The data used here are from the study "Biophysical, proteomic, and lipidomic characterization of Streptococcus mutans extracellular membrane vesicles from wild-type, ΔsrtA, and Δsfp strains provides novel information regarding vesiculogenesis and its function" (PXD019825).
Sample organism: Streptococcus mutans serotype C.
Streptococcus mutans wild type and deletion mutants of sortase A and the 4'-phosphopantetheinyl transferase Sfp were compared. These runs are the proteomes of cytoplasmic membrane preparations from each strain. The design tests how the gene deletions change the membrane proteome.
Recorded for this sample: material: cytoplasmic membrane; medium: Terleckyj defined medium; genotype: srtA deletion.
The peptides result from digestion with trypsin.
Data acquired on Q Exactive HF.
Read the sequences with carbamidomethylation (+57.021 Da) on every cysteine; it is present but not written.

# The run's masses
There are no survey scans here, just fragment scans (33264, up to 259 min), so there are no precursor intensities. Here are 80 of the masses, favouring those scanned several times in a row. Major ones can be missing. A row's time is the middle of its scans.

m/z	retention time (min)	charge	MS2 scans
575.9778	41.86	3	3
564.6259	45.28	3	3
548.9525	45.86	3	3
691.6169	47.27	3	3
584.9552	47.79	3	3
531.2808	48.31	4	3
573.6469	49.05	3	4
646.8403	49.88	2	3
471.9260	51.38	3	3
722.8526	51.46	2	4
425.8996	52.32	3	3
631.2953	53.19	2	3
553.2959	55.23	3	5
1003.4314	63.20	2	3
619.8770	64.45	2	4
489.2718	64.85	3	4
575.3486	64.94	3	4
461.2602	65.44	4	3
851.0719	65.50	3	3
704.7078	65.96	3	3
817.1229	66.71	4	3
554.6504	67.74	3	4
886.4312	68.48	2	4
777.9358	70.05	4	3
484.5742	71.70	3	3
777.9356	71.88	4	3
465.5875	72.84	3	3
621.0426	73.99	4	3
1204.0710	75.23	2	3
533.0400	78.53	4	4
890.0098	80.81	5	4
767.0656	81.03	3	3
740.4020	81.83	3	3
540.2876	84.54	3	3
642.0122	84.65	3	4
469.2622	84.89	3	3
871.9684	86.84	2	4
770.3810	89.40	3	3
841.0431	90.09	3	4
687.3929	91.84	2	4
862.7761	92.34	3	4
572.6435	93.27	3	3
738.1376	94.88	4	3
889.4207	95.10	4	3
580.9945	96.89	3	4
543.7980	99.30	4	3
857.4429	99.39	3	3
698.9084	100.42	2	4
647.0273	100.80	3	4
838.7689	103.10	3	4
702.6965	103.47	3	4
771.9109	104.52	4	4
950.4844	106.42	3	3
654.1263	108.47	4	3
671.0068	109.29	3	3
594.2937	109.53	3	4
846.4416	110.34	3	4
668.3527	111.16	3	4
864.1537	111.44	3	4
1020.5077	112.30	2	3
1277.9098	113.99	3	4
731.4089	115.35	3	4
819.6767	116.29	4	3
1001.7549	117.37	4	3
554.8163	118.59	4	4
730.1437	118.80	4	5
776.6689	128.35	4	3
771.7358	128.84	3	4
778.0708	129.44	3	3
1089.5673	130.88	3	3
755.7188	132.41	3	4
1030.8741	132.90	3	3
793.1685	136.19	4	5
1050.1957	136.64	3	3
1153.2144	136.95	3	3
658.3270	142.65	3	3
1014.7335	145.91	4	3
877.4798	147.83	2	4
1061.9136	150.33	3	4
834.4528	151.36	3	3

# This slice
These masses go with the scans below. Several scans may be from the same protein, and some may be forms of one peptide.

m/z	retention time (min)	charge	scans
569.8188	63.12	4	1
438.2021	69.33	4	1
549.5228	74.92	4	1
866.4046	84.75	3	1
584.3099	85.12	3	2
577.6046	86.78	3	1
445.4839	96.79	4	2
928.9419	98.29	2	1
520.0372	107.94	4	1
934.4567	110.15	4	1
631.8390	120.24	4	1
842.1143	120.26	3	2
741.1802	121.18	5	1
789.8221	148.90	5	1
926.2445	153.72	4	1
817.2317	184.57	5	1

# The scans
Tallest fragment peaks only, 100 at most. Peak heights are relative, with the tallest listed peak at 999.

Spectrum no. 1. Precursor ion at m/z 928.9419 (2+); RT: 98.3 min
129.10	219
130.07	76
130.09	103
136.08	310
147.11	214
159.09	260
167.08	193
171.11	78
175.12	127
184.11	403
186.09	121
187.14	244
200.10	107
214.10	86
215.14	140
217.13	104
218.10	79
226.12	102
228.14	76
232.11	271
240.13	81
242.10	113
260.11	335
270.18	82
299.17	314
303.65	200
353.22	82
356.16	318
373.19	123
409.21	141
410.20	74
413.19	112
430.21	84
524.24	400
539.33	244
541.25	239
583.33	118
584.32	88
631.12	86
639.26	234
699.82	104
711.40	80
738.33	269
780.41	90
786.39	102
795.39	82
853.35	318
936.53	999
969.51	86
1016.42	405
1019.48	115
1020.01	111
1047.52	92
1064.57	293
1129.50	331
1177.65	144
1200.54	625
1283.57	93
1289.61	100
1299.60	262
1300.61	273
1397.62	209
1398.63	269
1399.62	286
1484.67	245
Interpretation: QMLGQVALYDVDDFDK, probability 99%
Peaks accounted for: 129.10 -> y1-H2O, 130.09 -> y1-NH3, 136.08 -> Imm-Y, 147.11 -> y1, 171.11 -> internal LG, 186.09 -> internal GQ, 228.14 -> internal QV, 232.11 -> a2, 242.10 -> b2-H2O, 260.11 -> b2, 299.17 -> internal LGQ, 356.16 -> b3-NH3, 373.19 -> b3, 409.21 -> y3, 413.19 -> b4-NH3, 430.21 -> b4, 524.24 -> y4, 639.26 -> y5, 738.33 -> y6, 853.35 -> y7, 1016.42 -> y8, 1129.50 -> y9, 1200.54 -> y10, 1299.60 -> y11, 1300.61 -> y11 isotope, 1484.67 -> y13

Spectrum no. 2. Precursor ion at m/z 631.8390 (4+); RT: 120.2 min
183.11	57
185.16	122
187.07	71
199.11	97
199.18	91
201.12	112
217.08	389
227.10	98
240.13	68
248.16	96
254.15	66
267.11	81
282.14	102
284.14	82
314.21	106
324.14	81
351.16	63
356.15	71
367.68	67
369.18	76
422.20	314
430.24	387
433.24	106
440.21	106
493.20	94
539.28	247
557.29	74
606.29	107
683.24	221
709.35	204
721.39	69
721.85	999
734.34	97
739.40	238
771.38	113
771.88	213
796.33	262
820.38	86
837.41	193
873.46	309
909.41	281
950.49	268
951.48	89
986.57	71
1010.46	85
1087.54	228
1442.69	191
Interpretation: EGLSAVLSILVPEEHLQFEGQTK, probability 90%
Peaks accounted for: 183.11 -> internal LS-H2O, 187.07 -> b2, 199.11 -> internal PE-CO, 201.12 -> internal LS, 227.10 -> internal PE, 248.16 -> y2, 267.11 -> internal EH, 282.14 -> b3-H2O, 314.21 -> internal LSI, 356.15 -> internal PEE, 369.18 -> b4-H2O, 433.24 -> y4, 440.21 -> b5-H2O, 493.20 -> internal PEEH, 539.28 -> b6-H2O, 557.29 -> b6, 606.29 -> internal PEEHL, 709.35 -> y6, 721.85 -> y12^2, 734.34 -> internal PEEHLQ, 739.40 -> b8-H2O, 771.38 -> y13^2, 820.38 -> y7-NH3, 837.41 -> y7, 950.49 -> y8, 1087.54 -> y9, 1442.69 -> y12

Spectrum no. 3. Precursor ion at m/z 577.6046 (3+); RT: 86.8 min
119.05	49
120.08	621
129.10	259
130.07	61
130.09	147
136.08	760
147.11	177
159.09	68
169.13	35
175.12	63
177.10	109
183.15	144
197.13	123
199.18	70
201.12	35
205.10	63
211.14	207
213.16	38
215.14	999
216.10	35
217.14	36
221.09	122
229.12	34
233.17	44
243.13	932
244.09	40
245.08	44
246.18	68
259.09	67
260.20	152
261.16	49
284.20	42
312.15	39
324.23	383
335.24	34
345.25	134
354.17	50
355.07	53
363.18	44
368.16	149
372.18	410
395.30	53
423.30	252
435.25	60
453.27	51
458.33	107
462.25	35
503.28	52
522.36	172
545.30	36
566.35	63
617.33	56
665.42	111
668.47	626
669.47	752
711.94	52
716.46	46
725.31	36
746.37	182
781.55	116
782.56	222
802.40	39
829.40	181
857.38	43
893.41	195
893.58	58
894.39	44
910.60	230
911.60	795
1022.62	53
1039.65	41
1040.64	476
Interpretation: YGFIDEIM[+15.9949]ENNELK, probability 99%
Peaks accounted for: 120.08 -> Imm-F, 129.10 -> y1-H2O, 130.09 -> y1-NH3, 136.08 -> Imm-Y, 147.11 -> y1, 221.09 -> b2, 260.20 -> y2, 368.16 -> b3, 503.28 -> y4, 617.33 -> y5, 725.31 -> b6, 746.37 -> y6, 829.40 -> y7-CH4SO, 893.41 -> y7
Likely also present: IEELPLLVVK (2+), giving 243.13 -> b2, 246.18 -> y2, 345.25 -> y3, 372.18 -> b3, 458.33 -> y4, 668.47 -> y6, 781.55 -> y7

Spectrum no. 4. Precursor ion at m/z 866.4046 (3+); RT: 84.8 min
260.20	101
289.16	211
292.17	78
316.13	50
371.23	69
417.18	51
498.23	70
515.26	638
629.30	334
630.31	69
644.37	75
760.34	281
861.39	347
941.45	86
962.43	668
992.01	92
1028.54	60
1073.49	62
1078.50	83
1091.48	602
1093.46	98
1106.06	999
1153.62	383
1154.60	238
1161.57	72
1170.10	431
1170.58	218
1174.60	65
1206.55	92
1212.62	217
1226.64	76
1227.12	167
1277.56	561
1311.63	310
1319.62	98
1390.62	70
Interpretation: YKGLGEMNADQLWETTMNPENR, probability 90%
Peaks accounted for: 289.16 -> y2, 292.17 -> b2, 316.13 -> internal WE, 417.18 -> internal WET, 498.23 -> y4-NH3, 515.26 -> y4, 629.30 -> y5, 760.34 -> y6, 861.39 -> y7, 962.43 -> y8, 1091.48 -> y9, 1277.56 -> y10

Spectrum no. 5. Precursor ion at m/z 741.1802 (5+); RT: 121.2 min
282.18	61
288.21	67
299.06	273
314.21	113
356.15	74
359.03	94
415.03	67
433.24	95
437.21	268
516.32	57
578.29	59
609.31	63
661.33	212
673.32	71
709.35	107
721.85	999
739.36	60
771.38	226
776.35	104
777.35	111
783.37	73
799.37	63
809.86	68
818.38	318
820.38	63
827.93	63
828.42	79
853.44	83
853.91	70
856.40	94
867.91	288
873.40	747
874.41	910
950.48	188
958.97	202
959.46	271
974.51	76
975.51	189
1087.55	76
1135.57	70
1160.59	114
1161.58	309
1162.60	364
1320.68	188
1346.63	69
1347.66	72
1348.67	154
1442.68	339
Compared with scan 2, this peptide measures about 1177.54 Da heavier. Recurring here: that scan's y4, y6, y8, y9, y12, y12^2 and y13^2.
Interpretation: DKNLEGSDYREGLSAVLSILVPEEHLQFEGQTK, probability 90%
Peaks accounted for: 314.21 -> internal LSI, 433.24 -> y4, 673.32 -> y11^2, 709.35 -> y6, 721.85 -> y12^2, 739.36 -> b13^2, 771.38 -> y13^2, 809.86 -> b15-NH3^2, 818.38 -> b15^2, 820.38 -> y7-NH3, 827.93 -> y14^2, 867.91 -> b16^2, 950.48 -> y8, 958.97 -> b18-H2O^2, 959.46 -> b18-NH3^2, 975.51 -> y17-H2O^2, 1087.55 -> y9, 1442.68 -> y12
Likely also present: DFRPLLMTWWPDQETQR (3+), giving 661.33 -> y5, 776.35 -> y6, 873.40 -> y7, 974.51 -> b8, 1160.59 -> b9

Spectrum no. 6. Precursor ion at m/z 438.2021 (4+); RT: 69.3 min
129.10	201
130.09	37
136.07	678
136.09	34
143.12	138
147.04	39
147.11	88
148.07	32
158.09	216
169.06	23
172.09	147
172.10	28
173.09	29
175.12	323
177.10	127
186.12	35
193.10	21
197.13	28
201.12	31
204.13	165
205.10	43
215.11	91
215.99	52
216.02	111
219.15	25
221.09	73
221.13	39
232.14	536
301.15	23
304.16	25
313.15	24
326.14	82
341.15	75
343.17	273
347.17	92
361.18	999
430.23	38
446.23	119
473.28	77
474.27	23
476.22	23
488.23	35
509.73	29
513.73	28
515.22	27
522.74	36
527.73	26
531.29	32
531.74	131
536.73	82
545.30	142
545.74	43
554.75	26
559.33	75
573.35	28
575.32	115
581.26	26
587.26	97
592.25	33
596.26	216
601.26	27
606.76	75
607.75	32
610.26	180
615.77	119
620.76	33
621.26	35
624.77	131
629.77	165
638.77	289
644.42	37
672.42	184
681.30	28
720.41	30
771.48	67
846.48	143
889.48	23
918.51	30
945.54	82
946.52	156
Interpretation: unidentified

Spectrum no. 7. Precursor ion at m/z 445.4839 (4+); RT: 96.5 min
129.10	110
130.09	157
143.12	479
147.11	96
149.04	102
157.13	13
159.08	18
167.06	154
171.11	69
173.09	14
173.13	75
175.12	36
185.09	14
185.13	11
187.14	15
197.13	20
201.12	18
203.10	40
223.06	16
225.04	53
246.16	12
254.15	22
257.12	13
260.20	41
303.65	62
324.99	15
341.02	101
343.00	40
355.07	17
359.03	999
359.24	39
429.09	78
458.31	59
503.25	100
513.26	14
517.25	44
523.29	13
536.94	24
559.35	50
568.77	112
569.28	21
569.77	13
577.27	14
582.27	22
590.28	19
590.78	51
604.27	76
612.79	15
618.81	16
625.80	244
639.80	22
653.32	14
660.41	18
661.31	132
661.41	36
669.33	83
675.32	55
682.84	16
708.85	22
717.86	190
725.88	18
Interpretation: unknown

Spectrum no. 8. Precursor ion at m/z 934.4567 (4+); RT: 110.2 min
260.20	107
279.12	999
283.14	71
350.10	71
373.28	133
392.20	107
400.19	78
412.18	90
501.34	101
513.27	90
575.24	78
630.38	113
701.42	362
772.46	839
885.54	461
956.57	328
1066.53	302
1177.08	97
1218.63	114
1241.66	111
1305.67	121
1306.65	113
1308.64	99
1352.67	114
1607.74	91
Interpretation: FMLPNAEYLIHQPMGGTGGGTQQSDM[+15.9949]AIAAEQLLK as its M+1 isotope, probability 80%; or FMLPN[+0.9840]AEYLIHQPMGGTGGGTQQSDM[+15.9949]AIAAEQLLK, probability 5%; or other, probability 15%
The 1 Da shift has two readings: isotope or deamidation.
Fragments explained for the first candidate: 260.20 -> y2, 279.12 -> b2, 283.14 -> internal PNA, 350.10 -> internal SDM[+15.9949], 373.28 -> y3, 392.20 -> b3, 400.19 -> internal AAEQ, 412.18 -> internal PNAE, 501.34 -> y4, 575.24 -> internal PNAEY, 630.38 -> y5, 701.42 -> y6, 772.46 -> y7, 885.54 -> y8, 956.57 -> y9, 1218.63 -> y11, 1305.67 -> y12

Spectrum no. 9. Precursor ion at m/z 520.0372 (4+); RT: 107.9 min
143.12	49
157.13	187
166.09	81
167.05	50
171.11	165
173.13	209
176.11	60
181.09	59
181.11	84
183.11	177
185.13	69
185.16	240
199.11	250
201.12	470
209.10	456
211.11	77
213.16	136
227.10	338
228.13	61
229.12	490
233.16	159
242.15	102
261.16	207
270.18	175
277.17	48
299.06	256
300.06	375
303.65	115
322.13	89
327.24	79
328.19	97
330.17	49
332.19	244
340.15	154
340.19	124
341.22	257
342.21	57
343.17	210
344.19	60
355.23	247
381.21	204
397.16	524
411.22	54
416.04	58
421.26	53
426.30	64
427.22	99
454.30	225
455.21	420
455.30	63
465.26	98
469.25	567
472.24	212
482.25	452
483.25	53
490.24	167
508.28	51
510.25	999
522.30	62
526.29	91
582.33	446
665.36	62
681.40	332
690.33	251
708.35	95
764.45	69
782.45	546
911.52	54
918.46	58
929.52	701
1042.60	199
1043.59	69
Interpretation: HAMGIPTVEVIFTVLHAGGK, probability 99%
Peaks accounted for: 143.12 -> internal GI-CO, 171.11 -> internal GI, 173.13 -> internal TV-CO, 181.11 -> a2, 183.11 -> internal TV-H2O, 185.16 -> internal VI-CO, 199.11 -> internal PT, 201.12 -> internal TV, 209.10 -> b2, 211.11 -> internal VE-H2O, 213.16 -> internal VI, 229.12 -> internal VE, 261.16 -> y3, 322.13 -> b3-H2O, 328.19 -> internal VEV, 332.19 -> y4, 340.15 -> b3, 397.16 -> b4, 421.26 -> internal VLHA, 427.22 -> internal PTVE, 465.26 -> y9^2, 469.25 -> y5, 482.25 -> a5, 510.25 -> b5, 582.33 -> y6, 681.40 -> y7, 690.33 -> b7-H2O, 708.35 -> b7, 764.45 -> y8-H2O, 782.45 -> y8, 911.52 -> y9-H2O, 918.46 -> b9-H2O, 929.52 -> y9, 1042.60 -> y10

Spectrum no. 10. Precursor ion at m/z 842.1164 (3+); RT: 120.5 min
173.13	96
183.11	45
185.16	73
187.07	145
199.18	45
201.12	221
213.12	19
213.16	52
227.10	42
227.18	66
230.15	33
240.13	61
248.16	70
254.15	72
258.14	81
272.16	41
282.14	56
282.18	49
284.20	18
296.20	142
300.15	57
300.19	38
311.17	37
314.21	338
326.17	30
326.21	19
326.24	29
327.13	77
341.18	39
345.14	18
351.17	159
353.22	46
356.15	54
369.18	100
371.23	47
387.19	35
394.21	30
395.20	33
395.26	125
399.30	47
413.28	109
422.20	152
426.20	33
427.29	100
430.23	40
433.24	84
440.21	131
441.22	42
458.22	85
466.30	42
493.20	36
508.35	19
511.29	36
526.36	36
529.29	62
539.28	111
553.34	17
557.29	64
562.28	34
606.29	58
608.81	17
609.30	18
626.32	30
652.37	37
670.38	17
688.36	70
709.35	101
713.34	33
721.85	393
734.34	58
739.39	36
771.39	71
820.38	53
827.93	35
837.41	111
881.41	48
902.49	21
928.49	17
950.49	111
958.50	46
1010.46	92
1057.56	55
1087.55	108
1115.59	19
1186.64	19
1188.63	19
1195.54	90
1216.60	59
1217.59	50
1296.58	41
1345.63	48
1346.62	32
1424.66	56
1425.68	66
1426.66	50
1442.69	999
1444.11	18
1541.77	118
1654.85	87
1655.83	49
Same neutral mass as scan 2, at another charge and at about the same time. The peaks in common include that scan's y4, y6, y7, y8, y9, y12, y12^2 and y13^2.
Interpretation: EGLSAVLSILVPEEHLQFEGQTK, probability 99%
Peaks accounted for: 173.13 -> internal LS-CO, 183.11 -> internal LS-H2O, 185.16 -> internal VL-CO, 187.07 -> b2, 199.18 -> internal IL-CO, 201.12 -> internal LS, 213.16 -> internal VL, 227.10 -> internal PE, 227.18 -> internal IL, 230.15 -> y2-H2O, 240.13 -> internal GLS-H2O, 248.16 -> y2, 258.14 -> internal GLS, 272.16 -> a3, 282.14 -> b3-H2O, 282.18 -> internal VLS-H2O, 284.20 -> internal AVL, 296.20 -> internal LSI-H2O, 300.15 -> b3, 300.19 -> internal VLS, 314.21 -> internal LSI, 326.17 -> internal VPE, 326.24 -> internal ILV, 356.15 -> internal PEE, 369.18 -> b4-H2O, 371.23 -> internal LSAV, 387.19 -> b4, 413.28 -> internal VLSI, 427.29 -> internal LSIL, 430.23 -> a5, 433.24 -> y4, 458.22 -> b5, 493.20 -> internal PEEH, 529.29 -> a6, 539.28 -> b6-H2O, 557.29 -> b6, 562.28 -> y5, 606.29 -> internal PEEHL, 608.81 -> y10^2, 652.37 -> b7-H2O, 670.38 -> b7, 709.35 -> y6, 713.34 -> y12-NH3^2, 721.85 -> y12^2, 734.34 -> internal PEEHLQ, 739.39 -> b8-H2O, 771.39 -> y13^2, 820.38 -> y7-NH3, 827.93 -> y14^2, 837.41 -> y7, 950.49 -> y8, 1087.55 -> y9, 1216.60 -> y10, 1345.63 -> y11, 1424.66 -> y12-H2O, 1425.68 -> y12-NH3, 1442.69 -> y12, 1541.77 -> y13, 1654.85 -> y14

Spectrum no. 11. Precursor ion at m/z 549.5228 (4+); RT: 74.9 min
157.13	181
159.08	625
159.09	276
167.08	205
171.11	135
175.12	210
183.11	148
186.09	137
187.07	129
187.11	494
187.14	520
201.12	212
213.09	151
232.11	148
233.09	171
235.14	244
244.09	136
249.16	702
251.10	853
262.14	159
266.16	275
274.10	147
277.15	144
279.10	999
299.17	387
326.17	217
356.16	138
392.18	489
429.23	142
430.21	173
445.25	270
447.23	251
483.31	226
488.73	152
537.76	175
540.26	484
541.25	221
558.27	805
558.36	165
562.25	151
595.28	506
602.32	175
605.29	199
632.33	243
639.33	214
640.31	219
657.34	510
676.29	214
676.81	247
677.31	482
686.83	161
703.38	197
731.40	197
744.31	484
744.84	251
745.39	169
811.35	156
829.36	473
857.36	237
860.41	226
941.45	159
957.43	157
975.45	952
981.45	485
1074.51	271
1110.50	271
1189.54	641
Interpretation: QMLGQVALYDVDDFDKAHK as its M+2 isotope, probability 99%
Peaks accounted for: 232.11 -> a2, 266.16 -> y2-H2O, 299.17 -> internal LGQ, 356.16 -> b3-NH3, 392.18 -> internal LYD, 430.21 -> b4, 483.31 -> y4, 537.76 -> y9^2, 540.26 -> b5-H2O, 541.25 -> b5-NH3, 558.27 -> b5, 595.28 -> y10^2, 639.33 -> b6-H2O, 640.31 -> b6-NH3, 657.34 -> b6, 676.81 -> y11^2, 677.31 -> y11^2 isotope, 745.39 -> y6, 860.41 -> y7, 957.43 -> y8-H2O, 975.45 -> y8, 1074.51 -> y9, 1189.54 -> y10

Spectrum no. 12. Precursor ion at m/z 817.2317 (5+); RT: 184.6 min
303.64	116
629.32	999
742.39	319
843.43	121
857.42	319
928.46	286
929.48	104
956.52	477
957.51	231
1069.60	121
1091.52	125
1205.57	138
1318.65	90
Interpretation: GVQKPEFGLILGSGLGELAEEIENALVLNYADIPNWGR, probability 90%
Peaks accounted for: 629.32 -> y5, 742.39 -> y6, 843.43 -> b8, 857.42 -> y7, 928.46 -> y8, 956.52 -> b9, 1069.60 -> b10, 1091.52 -> y9, 1205.57 -> y10, 1318.65 -> y11

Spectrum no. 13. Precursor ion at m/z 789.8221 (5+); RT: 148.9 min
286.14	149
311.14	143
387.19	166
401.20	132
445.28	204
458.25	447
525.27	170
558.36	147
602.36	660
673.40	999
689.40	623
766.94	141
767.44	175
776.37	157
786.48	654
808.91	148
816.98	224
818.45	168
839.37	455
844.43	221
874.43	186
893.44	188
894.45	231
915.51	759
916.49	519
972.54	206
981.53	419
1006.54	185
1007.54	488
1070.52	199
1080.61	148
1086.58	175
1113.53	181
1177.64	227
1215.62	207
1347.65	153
Interpretation: DKLGSPLARPIVDGLVSDQLTYFLMENGELASNLIR, probability 60%; or other, probability 40%
Peaks accounted for: 286.14 -> internal DGL, 401.20 -> internal ELAS, 602.36 -> y5, 673.40 -> y6, 766.94 -> b15^2, 767.44 -> b15^2 isotope, 786.48 -> y7, 915.51 -> y8, 972.54 -> y9, 981.53 -> b19^2, 1086.58 -> y10, 1215.62 -> y11

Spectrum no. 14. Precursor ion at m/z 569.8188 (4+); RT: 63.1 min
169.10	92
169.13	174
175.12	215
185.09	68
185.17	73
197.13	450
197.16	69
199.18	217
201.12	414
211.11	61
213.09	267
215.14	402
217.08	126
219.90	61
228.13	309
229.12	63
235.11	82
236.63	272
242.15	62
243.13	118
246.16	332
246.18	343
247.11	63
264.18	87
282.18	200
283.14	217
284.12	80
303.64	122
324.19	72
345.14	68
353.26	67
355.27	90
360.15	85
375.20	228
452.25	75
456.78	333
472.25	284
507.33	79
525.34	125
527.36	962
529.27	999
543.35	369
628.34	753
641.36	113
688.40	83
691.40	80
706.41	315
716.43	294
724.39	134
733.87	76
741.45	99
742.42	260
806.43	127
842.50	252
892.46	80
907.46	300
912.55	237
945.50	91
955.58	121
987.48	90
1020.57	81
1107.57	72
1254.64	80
Interpretation: unidentified

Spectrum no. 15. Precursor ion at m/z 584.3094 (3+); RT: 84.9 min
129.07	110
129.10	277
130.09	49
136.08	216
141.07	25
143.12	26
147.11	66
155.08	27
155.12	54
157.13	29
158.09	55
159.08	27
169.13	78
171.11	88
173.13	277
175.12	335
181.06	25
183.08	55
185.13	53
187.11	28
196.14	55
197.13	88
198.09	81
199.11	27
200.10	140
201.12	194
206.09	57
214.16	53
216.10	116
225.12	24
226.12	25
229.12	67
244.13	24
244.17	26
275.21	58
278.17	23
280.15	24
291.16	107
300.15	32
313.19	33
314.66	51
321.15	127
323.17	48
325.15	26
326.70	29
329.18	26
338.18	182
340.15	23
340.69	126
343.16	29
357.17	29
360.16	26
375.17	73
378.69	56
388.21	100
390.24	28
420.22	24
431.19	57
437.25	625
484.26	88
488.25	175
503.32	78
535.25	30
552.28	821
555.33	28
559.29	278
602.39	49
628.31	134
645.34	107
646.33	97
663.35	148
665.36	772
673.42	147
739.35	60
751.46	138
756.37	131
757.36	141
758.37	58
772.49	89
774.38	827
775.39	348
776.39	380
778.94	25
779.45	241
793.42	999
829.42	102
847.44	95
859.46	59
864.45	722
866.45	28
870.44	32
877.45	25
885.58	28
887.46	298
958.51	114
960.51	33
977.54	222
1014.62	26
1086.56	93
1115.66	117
Interpretation: KMDLASQLAQIDVYR, probability 99%
Peaks accounted for: 136.08 -> Imm-Y, 141.07 -> internal AS-H2O, 157.13 -> internal LA-CO, 158.09 -> y1-NH3, 159.08 -> internal AS, 175.12 -> y1, 185.13 -> internal LA, 198.09 -> internal SQ-H2O, 200.10 -> internal AQ, 201.12 -> internal DL-CO, 216.10 -> internal SQ, 229.12 -> internal DL, 280.15 -> b5^2, 300.15 -> internal DLA, 313.19 -> internal QLA, 314.66 -> b6-H2O^2, 321.15 -> y2-NH3, 329.18 -> internal SQL, 338.18 -> y2, 360.16 -> internal MDL, 375.17 -> b3, 378.69 -> b7-H2O^2, 388.21 -> y6-H2O^2, 420.22 -> y3-NH3, 431.19 -> internal MDLA, 437.25 -> y3, 488.25 -> b4, 535.25 -> y4-NH3, 552.28 -> y4, 559.29 -> b5, 628.31 -> b6-H2O, 646.33 -> b6, 665.36 -> y5, 756.37 -> b7-H2O, 757.36 -> b7-NH3, 774.38 -> b7, 776.39 -> y6-NH3, 793.42 -> y6, 847.44 -> y7-NH3, 859.46 -> a8, 864.45 -> y7, 870.44 -> b8-NH3, 887.46 -> b8, 958.51 -> b9, 960.51 -> y8-NH3, 977.54 -> y8, 1086.56 -> b10

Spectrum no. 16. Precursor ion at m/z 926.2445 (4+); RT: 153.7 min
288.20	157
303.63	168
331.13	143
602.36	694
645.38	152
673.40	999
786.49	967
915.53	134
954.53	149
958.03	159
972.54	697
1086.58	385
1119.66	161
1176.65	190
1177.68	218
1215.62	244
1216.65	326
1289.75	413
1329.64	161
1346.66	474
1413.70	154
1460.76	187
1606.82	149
Interpretation: LGSPLARPIVDGLVSDQLTYFLMENGELASNLIR, probability 90%
Peaks accounted for: 288.20 -> y2, 331.13 -> internal SDQ, 602.36 -> y5, 645.38 -> b13^2, 673.40 -> y6, 786.49 -> y7, 915.53 -> y8, 954.53 -> y9-H2O, 958.03 -> b19-H2O^2, 972.54 -> y9, 1086.58 -> y10, 1119.66 -> b11, 1215.62 -> y11, 1289.75 -> b13, 1329.64 -> y12-NH3, 1346.66 -> y12, 1606.82 -> y14

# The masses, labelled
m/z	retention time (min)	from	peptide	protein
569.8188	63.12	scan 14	no label	-
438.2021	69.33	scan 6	no label	-
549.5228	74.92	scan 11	QMLGQVALYDVDDFDKAHK as its M+2 isotope	3-hydroxy-3-methylglutaryl coenzyme A reductase (A0AAX1K533)
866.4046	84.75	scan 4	YKGLGEMNADQLWETTMNPENR	parE
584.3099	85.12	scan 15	KMDLASQLAQIDVYR	3-hydroxy-3-methylglutaryl coenzyme A reductase (A0AAX1K533)
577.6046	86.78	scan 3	YGFIDEIM[+15.9949]ENNELK	clpP
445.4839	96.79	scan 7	no label	-
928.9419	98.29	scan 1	QMLGQVALYDVDDFDK	3-hydroxy-3-methylglutaryl coenzyme A reductase (A0AAX1K533)
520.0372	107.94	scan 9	HAMGIPTVEVIFTVLHAGGK	parE
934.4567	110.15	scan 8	FMLPNAEYLIHQPMGGTGGGTQQSDM[+15.9949]AIAAEQLLK as its M+1 isotope (uncertain)	clpP
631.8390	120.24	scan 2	EGLSAVLSILVPEEHLQFEGQTK	parE
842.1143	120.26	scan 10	EGLSAVLSILVPEEHLQFEGQTK	parE
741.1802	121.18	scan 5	DKNLEGSDYREGLSAVLSILVPEEHLQFEGQTK	parE
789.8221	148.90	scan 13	DKLGSPLARPIVDGLVSDQLTYFLMENGELASNLIR (uncertain)	parE, if the peptide is right
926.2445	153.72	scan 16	LGSPLARPIVDGLVSDQLTYFLMENGELASNLIR	parE
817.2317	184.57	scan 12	GVQKPEFGLILGSGLGELAEEIENALVLNYADIPNWGR	Purine nucleoside phosphorylase (A0AAX1K3F8)

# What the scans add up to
- Scans 1, 11 and 15: 3 peptides of 3-hydroxy-3-methylglutaryl coenzyme A reductase (IGS65_003485, A0AAX1K533). These scans cover residues 116-134 and 247-261 of its 427 residues.
- Scans 2, 4, 5, 9, 10 and 16: 5 peptides of DNA topoisomerase 4 subunit B (parE, A0AAX1K4A9). These scans cover residues 88-107, 314-346, 349-382 and 582-603 of its 649 residues. Scan 13 may belong here too.
- Scans 3 and 8: 2 peptides of ATP-dependent Clp protease proteolytic subunit (clpP, Q8DST7). These scans cover residues 111-145 and 183-196 of its 196 residues.